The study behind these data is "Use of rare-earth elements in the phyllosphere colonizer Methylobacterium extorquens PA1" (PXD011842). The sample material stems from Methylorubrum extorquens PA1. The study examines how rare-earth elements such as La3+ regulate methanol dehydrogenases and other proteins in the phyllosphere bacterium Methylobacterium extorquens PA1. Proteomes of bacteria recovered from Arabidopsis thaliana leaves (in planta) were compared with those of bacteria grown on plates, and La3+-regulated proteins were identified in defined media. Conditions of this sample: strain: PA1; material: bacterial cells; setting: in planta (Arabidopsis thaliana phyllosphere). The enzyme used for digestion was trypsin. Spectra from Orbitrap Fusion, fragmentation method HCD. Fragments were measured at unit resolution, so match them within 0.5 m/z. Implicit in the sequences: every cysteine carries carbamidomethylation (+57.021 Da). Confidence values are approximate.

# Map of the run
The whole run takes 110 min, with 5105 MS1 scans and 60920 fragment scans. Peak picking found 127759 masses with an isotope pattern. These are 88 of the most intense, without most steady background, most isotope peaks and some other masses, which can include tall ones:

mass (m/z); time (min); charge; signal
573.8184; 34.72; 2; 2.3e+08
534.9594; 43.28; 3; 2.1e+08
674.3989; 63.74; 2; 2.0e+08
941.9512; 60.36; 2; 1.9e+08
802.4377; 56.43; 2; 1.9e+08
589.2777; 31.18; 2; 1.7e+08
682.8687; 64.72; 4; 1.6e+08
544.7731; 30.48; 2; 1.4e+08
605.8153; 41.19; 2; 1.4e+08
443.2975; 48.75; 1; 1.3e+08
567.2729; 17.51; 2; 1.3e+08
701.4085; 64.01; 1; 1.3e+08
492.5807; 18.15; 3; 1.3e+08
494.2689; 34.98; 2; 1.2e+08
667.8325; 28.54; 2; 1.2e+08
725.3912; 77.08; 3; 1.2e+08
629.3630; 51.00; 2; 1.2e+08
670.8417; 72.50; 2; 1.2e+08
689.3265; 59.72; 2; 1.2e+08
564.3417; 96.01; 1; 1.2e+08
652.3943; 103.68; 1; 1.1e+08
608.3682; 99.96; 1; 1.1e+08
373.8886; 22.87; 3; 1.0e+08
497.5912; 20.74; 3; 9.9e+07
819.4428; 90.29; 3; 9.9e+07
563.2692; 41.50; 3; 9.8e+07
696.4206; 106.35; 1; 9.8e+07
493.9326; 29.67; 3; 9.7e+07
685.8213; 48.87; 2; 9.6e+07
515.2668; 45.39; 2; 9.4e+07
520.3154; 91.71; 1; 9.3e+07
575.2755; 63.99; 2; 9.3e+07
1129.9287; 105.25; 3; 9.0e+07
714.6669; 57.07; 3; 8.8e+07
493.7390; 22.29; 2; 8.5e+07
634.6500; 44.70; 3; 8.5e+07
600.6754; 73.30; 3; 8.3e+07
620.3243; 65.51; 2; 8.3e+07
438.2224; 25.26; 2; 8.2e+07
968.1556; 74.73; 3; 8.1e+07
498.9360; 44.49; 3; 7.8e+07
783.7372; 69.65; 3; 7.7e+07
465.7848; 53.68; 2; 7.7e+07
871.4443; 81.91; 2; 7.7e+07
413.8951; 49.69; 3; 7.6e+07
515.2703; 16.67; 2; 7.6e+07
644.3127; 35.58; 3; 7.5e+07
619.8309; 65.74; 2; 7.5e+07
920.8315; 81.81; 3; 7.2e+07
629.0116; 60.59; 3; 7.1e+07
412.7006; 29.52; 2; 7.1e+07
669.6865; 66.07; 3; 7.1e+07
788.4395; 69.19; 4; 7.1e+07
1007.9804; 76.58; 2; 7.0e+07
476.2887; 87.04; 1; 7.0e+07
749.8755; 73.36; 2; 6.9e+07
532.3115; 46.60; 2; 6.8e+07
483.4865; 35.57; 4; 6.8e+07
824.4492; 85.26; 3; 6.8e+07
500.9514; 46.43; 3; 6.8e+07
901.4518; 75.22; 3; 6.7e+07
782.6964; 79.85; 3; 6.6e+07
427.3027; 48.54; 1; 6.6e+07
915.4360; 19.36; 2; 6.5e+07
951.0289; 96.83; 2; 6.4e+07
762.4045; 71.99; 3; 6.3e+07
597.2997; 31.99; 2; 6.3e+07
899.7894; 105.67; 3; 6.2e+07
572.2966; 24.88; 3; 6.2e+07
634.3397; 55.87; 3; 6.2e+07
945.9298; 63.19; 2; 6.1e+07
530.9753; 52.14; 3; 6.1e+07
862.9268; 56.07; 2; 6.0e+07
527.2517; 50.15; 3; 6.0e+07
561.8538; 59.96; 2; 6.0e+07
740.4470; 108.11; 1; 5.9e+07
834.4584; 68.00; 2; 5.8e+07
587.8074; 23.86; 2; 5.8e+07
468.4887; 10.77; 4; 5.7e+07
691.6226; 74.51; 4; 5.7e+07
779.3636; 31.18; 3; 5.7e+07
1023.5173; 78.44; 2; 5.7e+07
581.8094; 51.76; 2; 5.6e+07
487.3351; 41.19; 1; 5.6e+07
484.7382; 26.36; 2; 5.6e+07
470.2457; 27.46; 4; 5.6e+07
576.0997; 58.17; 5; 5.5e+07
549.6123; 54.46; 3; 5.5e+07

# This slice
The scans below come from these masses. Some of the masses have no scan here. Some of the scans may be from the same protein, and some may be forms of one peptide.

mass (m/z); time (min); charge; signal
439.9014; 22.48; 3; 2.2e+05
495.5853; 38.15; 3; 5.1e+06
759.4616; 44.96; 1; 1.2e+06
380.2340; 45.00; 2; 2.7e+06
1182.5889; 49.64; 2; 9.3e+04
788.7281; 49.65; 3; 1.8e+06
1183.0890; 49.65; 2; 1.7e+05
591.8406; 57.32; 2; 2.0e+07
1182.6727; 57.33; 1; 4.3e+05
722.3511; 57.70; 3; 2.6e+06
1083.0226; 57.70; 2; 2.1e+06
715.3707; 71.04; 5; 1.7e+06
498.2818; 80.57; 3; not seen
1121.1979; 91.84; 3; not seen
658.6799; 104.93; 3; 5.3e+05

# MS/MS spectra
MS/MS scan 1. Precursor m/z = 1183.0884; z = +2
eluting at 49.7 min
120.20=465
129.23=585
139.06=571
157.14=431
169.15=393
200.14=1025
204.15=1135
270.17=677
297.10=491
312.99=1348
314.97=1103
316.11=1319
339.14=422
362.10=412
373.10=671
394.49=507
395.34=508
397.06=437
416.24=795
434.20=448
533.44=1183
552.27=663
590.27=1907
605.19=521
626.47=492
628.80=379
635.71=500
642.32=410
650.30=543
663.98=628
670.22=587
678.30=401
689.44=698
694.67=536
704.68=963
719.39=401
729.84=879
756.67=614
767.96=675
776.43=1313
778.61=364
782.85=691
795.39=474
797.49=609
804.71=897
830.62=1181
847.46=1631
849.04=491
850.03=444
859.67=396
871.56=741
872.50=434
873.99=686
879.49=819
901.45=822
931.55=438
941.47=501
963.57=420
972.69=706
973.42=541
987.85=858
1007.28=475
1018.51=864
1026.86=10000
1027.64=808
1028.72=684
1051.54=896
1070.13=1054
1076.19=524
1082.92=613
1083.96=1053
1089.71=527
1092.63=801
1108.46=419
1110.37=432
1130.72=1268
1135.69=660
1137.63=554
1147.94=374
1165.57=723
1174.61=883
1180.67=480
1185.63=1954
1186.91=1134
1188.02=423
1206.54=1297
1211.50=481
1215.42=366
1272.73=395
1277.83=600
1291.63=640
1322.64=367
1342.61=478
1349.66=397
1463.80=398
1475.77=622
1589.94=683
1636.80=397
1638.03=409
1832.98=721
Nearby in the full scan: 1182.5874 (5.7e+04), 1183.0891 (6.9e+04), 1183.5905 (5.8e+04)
Top hit: AKIPGCTYCQ(+0.98)PQIASVGVTEGK - 60%; AKIPGCTYCQPQIASVGVTEGK selected as M+1 - 30%
Marked peaks, assuming the first: [(200.14, "b2+"), (204.15, "y2+"), (316.11, "y3-NH3+"), (416.24, "y4-H2O+"), (434.20, "y4+"), (533.44, "y5+"), (590.27, "y6+"), (689.44, "y7+"), (776.43, "y8+"), (847.46, "y9+"), (879.49, "b16-H2O++"), (1026.86, "y19++"), (1051.54, "b9+"), (1083.96, "y20++"), (1185.63, "y12+"), (1832.98, "b17+")]

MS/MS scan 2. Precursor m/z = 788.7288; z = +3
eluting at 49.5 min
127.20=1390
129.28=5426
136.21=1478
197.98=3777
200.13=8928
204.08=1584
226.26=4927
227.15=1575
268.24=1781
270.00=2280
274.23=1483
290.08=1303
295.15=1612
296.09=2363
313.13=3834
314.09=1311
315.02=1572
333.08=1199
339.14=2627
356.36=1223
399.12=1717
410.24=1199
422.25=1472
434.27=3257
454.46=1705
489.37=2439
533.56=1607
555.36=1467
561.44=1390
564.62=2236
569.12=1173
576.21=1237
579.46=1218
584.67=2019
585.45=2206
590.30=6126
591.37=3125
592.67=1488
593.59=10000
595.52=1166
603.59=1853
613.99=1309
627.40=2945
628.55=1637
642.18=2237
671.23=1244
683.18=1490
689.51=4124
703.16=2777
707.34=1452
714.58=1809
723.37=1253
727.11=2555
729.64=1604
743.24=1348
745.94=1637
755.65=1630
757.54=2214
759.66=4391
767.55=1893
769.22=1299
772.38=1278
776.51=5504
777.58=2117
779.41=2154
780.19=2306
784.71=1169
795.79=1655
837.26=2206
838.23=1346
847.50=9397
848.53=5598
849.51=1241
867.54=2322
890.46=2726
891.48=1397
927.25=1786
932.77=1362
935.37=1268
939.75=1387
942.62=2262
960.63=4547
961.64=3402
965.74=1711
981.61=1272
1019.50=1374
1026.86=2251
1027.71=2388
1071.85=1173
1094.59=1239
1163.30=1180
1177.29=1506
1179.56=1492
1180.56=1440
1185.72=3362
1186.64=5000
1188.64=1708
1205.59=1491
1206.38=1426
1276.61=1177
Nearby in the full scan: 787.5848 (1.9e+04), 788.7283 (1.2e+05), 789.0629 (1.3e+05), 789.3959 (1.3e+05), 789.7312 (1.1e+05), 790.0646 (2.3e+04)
Top hit: AKIPGCTYCQPQIASVGVTEGK - 99%
Marked peaks: [(136.21, "immonium Y"), (200.13, "b2+"), (204.08, "y2+"), (313.13, "b3+"), (410.24, "b4+"), (434.27, "y4+"), (590.30, "y6+"), (591.37, "y6+ isotope"), (593.59, "y12++"), (627.40, "b6+"), (689.51, "y7+"), (703.16, "b12++"), (759.66, "b13++"), (776.51, "y8+"), (777.58, "y8+ isotope"), (847.50, "y9+"), (848.53, "y9+ isotope"), (942.62, "y10-H2O+"), (960.63, "y10+"), (961.64, "y10+ isotope"), (1179.56, "b10+"), (1185.72, "y12+"), (1276.61, "b11+")]

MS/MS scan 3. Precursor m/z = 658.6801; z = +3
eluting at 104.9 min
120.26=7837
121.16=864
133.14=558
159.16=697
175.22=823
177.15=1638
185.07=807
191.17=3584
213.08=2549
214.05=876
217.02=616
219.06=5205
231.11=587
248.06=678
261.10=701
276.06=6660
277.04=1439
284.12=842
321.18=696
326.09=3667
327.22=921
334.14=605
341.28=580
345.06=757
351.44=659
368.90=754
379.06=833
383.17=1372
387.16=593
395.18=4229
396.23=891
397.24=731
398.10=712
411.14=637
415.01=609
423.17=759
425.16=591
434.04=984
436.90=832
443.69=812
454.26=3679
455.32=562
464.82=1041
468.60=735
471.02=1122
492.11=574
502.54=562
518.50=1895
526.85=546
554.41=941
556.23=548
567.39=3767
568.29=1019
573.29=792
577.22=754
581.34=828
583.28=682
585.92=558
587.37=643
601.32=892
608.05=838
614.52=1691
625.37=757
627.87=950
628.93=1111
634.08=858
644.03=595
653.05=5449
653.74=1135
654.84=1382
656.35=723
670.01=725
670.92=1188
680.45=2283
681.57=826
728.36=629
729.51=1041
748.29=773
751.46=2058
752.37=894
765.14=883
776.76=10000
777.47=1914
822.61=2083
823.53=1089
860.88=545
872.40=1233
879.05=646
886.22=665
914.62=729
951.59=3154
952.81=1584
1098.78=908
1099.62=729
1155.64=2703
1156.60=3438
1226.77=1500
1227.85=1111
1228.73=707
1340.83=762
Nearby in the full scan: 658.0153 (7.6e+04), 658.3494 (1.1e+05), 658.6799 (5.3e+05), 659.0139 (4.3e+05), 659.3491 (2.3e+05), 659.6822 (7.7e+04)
Top hit: FAGFPDLAGFEAALLAHAR - 99%
Marked peaks: [(120.26, "immonium F"), (175.22, "y1+"), (191.17, "a2+"), (219.06, "b2+"), (276.06, "b3+"), (383.17, "y3+"), (395.18, "a4+"), (423.17, "b4+"), (454.26, "y4+"), (455.32, "y4+ isotope"), (567.39, "y5+"), (568.29, "y5+ isotope"), (653.05, "parent-H2O+++"), (680.45, "y6+"), (681.57, "y6+ isotope"), (748.29, "b7+"), (751.46, "y7+"), (752.37, "y7+ isotope"), (776.76, "y15++"), (822.61, "y8+"), (823.53, "y8+ isotope"), (951.59, "y9+"), (1098.78, "y10+"), (1099.62, "y10+ isotope"), (1155.64, "y11+"), (1226.77, "y12+"), (1227.85, "y12+ isotope")]

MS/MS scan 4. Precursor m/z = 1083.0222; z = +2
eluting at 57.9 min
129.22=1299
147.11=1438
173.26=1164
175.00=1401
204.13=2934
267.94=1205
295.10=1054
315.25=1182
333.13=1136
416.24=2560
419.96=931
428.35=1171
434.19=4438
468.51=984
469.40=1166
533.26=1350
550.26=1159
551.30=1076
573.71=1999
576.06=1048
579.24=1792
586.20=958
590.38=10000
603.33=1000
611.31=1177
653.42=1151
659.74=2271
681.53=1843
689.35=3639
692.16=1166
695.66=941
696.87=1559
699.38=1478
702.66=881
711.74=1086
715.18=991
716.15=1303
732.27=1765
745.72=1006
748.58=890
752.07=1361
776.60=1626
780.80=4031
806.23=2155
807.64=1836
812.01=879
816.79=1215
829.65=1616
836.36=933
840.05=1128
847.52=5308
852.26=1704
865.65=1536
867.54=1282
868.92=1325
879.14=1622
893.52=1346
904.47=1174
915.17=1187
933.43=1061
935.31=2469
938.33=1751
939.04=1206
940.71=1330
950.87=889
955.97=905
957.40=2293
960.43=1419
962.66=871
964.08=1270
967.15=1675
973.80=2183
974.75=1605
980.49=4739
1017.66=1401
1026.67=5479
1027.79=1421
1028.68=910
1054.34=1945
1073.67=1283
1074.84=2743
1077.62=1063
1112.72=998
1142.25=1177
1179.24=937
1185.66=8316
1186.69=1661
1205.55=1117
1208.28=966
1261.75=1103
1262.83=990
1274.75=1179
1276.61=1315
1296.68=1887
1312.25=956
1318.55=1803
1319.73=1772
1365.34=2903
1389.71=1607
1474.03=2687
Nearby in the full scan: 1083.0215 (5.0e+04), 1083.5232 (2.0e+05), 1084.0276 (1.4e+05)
Compared with scan 2, this peptide measures about 199.13 Da lighter. The peaks in common include that scan's y2+, y4+, y6+, y7+, y9+, y10+ and y12+. Shifted by that mass: scan 2's b6+ to 428.35 (b4+ here), b10+ to 980.49 (b8+ here).
Top hit: IPGCTYCQPQIASVGVTEGK - 99%
Marked peaks: [(147.11, "y1+"), (204.13, "y2+"), (333.13, "y3+"), (416.24, "y4-H2O+"), (428.35, "b4+"), (434.19, "y4+"), (533.26, "y5+"), (590.38, "y6+"), (689.35, "y7+"), (847.52, "y9+"), (852.26, "b7+"), (960.43, "y10+"), (980.49, "b8+"), (1026.67, "y19++"), (1185.66, "y12+"), (1186.69, "y12+ isotope"), (1205.55, "b10+"), (1296.68, "y13-NH3+"), (1318.55, "b11+"), (1319.73, "b11+ isotope"), (1389.71, "b12+")]

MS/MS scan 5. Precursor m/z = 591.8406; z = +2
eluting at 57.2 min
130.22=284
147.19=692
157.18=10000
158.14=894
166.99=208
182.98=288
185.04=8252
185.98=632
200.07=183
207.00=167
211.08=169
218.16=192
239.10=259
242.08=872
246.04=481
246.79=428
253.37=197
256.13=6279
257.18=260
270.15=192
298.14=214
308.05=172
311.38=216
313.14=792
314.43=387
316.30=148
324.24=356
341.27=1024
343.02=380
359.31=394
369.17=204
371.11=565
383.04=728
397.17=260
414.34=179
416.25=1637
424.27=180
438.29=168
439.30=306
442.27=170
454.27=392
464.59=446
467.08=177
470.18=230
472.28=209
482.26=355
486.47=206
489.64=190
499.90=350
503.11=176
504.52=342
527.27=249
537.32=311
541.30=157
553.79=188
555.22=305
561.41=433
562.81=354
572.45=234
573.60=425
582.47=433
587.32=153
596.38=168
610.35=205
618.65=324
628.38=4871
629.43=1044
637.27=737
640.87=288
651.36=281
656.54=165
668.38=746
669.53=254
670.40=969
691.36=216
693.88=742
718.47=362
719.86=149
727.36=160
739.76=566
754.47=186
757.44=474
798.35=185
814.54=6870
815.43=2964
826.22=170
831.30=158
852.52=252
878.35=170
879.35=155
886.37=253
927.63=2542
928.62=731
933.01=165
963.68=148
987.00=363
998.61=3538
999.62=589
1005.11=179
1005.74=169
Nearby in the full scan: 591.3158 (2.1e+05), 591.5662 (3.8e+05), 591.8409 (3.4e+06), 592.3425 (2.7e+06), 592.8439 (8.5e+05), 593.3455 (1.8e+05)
Top hit: AIALGEPDGLVK - 99%
Marked peaks: [(147.19, "y1+"), (157.18, "a2+"), (185.04, "b2+"), (256.13, "b3+"), (341.27, "a4+ or y3-H2O+"), (359.31, "y3+"), (369.17, "b4+"), (416.25, "y4+"), (537.32, "b6-H2O+"), (555.22, "b6+"), (610.35, "y6-H2O+"), (628.38, "y6+"), (629.43, "y6+ isotope"), (757.44, "y7+"), (814.54, "y8+"), (815.43, "y8+ isotope"), (927.63, "y9+"), (928.62, "y9+ isotope"), (998.61, "y10+"), (999.62, "y10+ isotope")]

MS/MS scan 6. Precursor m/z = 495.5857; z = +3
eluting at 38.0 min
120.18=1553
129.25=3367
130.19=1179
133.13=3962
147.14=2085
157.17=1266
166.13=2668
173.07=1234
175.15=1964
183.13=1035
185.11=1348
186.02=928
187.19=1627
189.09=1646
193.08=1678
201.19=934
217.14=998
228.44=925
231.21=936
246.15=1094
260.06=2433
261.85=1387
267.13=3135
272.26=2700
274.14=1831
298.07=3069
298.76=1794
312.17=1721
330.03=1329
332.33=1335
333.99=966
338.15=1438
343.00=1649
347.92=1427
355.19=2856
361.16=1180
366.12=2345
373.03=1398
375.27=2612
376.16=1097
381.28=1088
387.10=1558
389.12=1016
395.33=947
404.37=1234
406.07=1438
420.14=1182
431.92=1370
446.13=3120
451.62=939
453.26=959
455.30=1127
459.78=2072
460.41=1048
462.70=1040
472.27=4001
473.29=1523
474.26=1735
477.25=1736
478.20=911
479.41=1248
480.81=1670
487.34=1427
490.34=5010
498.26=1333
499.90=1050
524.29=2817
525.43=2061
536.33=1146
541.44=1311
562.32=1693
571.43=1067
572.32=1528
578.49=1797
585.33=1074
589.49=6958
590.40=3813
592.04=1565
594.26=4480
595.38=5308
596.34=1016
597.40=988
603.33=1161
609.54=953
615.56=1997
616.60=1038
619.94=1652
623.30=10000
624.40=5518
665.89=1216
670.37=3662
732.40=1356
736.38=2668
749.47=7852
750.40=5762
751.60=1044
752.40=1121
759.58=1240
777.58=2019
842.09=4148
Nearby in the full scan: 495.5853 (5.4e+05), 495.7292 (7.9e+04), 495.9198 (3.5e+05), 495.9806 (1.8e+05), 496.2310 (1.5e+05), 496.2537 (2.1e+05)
Top hit: AEHEGVLCVETIK - 50%; AEHEGVICVETIK - 50%
Marked peaks, assuming the first: [(147.14, "y1+"), (183.13, "b2-H2O+"), (201.19, "b2+"), (312.17, "b6++"), (338.15, "b3+"), (375.27, "y6++"), (431.92, "y7++"), (490.34, "y4+"), (498.26, "b9++"), (524.29, "b5+"), (571.43, "y5-H2O+"), (589.49, "y5+"), (623.30, "b6+"), (736.38, "b7+"), (749.47, "y6+")]

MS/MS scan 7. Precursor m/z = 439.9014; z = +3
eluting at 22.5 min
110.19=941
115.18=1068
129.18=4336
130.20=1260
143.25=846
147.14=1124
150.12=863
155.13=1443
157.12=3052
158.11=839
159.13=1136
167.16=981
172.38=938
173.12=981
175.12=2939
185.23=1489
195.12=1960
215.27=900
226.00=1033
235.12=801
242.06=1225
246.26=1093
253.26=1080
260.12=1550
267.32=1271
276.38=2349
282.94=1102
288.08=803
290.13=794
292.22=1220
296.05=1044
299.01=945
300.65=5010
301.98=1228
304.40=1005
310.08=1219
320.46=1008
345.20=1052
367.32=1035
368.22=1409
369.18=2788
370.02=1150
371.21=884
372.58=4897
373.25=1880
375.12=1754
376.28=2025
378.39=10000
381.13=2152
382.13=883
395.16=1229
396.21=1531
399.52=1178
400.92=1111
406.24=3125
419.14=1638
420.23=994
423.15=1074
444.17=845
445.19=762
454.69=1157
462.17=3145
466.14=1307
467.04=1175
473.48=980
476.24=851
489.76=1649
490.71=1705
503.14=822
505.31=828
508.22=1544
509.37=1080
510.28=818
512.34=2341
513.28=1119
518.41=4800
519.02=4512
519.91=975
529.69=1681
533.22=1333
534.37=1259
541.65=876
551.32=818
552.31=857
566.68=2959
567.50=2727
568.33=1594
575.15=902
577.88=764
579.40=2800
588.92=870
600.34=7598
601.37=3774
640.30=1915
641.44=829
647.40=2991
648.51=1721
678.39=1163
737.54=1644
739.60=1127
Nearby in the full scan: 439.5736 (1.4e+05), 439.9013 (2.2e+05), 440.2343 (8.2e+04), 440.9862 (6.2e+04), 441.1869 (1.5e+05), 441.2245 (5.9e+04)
Top hit: GHEALAVAGHDIK - 99%
Marked peaks: [(110.19, "immonium H"), (129.18, "y1-H2O+"), (147.14, "y1+"), (167.16, "a2+"), (195.12, "b2+"), (260.12, "y2+"), (290.13, "b6++"), (375.12, "y3+ or b8++"), (395.16, "b4+"), (462.17, "y9++"), (508.22, "b5+"), (512.34, "y4+"), (579.40, "b6+"), (640.30, "y6+"), (641.44, "y6+ isotope"), (678.39, "b7+")]

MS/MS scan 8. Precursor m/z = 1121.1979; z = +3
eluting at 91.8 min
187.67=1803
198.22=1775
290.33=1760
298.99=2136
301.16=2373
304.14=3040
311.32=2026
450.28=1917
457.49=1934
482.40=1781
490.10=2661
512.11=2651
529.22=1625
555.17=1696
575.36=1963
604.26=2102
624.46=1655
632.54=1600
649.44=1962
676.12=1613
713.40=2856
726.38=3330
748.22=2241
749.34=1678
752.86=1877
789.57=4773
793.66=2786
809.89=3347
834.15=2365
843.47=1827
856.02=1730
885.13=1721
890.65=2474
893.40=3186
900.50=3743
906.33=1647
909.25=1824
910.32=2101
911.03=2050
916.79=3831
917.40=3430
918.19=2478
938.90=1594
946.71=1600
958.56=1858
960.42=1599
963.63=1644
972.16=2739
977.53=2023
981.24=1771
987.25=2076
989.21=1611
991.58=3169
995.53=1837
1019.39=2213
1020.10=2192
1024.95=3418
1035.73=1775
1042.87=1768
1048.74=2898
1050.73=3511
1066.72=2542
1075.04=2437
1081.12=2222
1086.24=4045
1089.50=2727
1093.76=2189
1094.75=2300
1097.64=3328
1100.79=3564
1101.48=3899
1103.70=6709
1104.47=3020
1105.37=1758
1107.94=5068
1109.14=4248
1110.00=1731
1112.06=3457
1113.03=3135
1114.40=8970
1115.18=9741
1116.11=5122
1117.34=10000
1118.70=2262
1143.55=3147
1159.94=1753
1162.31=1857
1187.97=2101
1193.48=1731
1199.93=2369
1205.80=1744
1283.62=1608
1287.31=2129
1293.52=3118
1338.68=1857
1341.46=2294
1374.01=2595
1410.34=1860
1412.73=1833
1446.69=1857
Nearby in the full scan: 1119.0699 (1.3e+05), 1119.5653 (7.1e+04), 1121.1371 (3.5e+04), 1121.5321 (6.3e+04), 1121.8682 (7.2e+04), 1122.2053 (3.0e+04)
Top hit: LRPDPGSTPTAMSLASAYVYYETTGQNWER - 90%
Marked peaks: [(290.33, "b5++"), (304.14, "y2+"), (482.40, "b4+"), (490.10, "y3+"), (604.26, "y4+"), (789.57, "y6+"), (890.65, "y14++ or y7+"), (909.25, "b18++"), (958.56, "b19++"), (991.58, "y8+"), (1115.18, "parent-H2O+++"), (1283.62, "y10+"), (1287.31, "b24++"), (1446.69, "y11+")]

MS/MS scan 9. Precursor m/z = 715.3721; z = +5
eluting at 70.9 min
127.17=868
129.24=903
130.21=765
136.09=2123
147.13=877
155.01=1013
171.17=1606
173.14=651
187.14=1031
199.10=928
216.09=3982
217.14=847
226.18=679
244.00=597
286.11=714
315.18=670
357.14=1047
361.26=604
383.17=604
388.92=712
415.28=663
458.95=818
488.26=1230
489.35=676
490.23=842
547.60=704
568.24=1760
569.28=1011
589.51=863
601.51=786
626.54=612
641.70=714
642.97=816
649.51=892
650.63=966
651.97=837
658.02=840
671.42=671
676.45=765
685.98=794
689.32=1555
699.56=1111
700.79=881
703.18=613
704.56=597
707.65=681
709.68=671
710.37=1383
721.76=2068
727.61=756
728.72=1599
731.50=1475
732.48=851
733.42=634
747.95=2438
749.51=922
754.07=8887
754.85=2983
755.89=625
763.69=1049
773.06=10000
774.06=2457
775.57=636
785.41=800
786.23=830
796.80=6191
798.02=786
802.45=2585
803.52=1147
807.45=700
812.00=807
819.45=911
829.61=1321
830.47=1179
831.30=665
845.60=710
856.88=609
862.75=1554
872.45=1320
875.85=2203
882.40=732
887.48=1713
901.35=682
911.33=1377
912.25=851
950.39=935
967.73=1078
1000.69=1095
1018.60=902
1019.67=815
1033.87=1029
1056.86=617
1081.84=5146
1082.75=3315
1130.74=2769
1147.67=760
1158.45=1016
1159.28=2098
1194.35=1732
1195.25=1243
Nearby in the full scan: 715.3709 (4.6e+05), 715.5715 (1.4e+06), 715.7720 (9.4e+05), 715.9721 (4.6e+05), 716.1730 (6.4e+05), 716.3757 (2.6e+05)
Top hit: TNVPGVYAIGDVAGPPMLAHKAEHEGVLCVETIK - 50%; TNVPGVYAIGDVAGPPMLAHKAEHEGVICVETIK - 50%
Marked peaks, assuming the first: [(129.24, "y1-H2O+"), (136.09, "immonium Y"), (147.13, "y1+"), (199.10, "b2-NH3+"), (216.09, "b2+"), (315.18, "b3+"), (361.26, "y3+"), (490.23, "y4+"), (568.24, "b6+"), (589.51, "y5+"), (642.97, "y11++"), (689.32, "y18+++"), (731.50, "b7+"), (732.48, "b7+ isotope"), (749.51, "y6+"), (754.07, "y20+++"), (773.06, "y21+++"), (785.41, "b8-NH3+"), (796.80, "y22+++"), (802.45, "b8+"), (803.52, "b8+ isotope"), (967.73, "y17++"), (1018.60, "y9+"), (1081.84, "y19++"), (1147.67, "y10+"), (1194.35, "y22++")]

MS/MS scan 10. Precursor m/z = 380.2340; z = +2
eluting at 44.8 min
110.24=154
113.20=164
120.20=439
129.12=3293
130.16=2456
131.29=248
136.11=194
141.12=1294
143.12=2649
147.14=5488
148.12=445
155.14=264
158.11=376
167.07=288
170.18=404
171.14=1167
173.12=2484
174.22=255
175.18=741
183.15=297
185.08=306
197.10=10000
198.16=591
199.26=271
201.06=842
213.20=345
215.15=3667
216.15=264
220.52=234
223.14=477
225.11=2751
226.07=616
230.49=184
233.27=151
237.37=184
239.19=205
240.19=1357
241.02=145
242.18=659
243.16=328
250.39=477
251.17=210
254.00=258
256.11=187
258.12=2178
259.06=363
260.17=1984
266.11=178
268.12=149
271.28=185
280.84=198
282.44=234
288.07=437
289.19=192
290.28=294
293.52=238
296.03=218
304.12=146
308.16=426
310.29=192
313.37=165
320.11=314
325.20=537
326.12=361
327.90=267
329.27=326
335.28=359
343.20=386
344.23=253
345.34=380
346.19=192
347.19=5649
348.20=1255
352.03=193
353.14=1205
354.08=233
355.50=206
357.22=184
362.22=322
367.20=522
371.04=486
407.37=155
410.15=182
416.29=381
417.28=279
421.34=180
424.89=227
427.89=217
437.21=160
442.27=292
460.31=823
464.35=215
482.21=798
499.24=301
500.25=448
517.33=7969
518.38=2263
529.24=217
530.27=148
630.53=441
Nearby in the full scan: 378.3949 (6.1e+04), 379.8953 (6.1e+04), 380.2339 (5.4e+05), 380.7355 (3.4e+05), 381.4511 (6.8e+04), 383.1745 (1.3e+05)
Top hit: ELGLSIK - 99%
Marked peaks: [(129.12, "y1-H2O+"), (147.14, "y1+"), (215.15, "a2+"), (225.11, "b2-H2O+"), (242.18, "y2-H2O+"), (260.17, "y2+"), (347.19, "y3+"), (442.27, "y4-H2O+"), (460.31, "y4+"), (482.21, "b5-H2O+"), (517.33, "y5+"), (518.38, "y5+ isotope")]

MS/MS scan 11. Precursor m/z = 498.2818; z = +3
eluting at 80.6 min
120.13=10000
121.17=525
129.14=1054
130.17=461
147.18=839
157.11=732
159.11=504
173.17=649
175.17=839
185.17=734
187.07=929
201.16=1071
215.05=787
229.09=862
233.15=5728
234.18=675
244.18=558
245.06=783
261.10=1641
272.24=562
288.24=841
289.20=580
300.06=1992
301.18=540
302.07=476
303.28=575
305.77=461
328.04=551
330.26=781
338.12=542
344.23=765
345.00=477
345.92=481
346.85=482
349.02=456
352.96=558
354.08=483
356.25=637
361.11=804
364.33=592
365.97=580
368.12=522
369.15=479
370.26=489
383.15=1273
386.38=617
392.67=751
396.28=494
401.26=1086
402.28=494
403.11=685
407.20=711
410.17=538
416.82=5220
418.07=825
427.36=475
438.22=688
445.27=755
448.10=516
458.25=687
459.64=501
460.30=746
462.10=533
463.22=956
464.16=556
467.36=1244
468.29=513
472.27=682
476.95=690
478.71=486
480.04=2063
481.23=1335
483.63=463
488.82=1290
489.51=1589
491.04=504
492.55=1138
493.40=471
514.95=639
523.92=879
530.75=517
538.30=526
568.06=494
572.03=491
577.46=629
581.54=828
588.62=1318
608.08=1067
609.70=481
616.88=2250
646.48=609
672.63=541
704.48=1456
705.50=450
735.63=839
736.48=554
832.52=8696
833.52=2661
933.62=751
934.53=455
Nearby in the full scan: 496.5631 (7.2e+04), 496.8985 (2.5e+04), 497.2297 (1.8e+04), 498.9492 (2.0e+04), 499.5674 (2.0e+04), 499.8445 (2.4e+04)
Top hit: FLADLTPFVWRK - 99%
Marked peaks: [(120.13, "immonium F"), (129.14, "y1-H2O+"), (147.18, "y1+"), (159.11, "immonium W"), (233.15, "a2+"), (261.10, "b2+"), (303.28, "y2+"), (416.82, "y6++"), (467.36, "y7++"), (489.51, "y3+"), (492.55, "parent-H2O+++"), (523.92, "y8++"), (581.54, "y9++"), (588.62, "y4+"), (608.08, "y10-H2O++"), (616.88, "y10++"), (735.63, "y5+"), (832.52, "y6+"), (833.52, "y6+ isotope"), (933.62, "y7+"), (934.53, "y7+ isotope")]

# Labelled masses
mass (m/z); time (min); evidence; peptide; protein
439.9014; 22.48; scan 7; GHEALAVAGHDIK; glnE
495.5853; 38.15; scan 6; AEHEGVLCVETIK (I or L uncertain); lpdA
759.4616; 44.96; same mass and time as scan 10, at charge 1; ELGLSIK; lpdA
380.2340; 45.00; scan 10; ELGLSIK; lpdA
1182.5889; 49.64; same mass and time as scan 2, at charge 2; AKIPGCTYCQPQIASVGVTEGK; lpdA
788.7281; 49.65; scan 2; AKIPGCTYCQPQIASVGVTEGK; lpdA
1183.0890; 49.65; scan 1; AKIPGCTYCQ(+0.98)PQIASVGVTEGK (uncertain); lpdA
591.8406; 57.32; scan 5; AIALGEPDGLVK; lpdA
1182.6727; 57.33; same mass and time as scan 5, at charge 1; AIALGEPDGLVK; lpdA
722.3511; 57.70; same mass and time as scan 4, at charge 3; IPGCTYCQPQIASVGVTEGK; lpdA
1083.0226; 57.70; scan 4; IPGCTYCQPQIASVGVTEGK; lpdA
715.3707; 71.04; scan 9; TNVPGVYAIGDVAGPPMLAHKAEHEGVLCVETIK (I or L uncertain); lpdA
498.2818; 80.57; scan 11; FLADLTPFVWRK; glnE
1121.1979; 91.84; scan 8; LRPDPGSTPTAMSLASAYVYYETTGQNWER; glnE
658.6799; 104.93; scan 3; FAGFPDLAGFEAALLAHAR; glnE

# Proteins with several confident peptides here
- Scans 1, 2, 4, 5, 6, 9 and 10: 6 peptides of Dihydrolipoyl dehydrogenase (lpdA, A0A1S1PD85, Methylorubrum extorquens). These scans cover residues 315-348, 358-379, 382-388 and 400-411 of its 479 residues.
- Scans 3, 7, 8 and 11: 4 peptides of Bifunctional glutamine synthetase adenylyltransferase/adenylyl-removing enzyme (glnE, B7KZ36, Methylorubrum extorquens). These scans cover residues 256-285, 304-315, 337-349 and 440-458 of its 985 residues.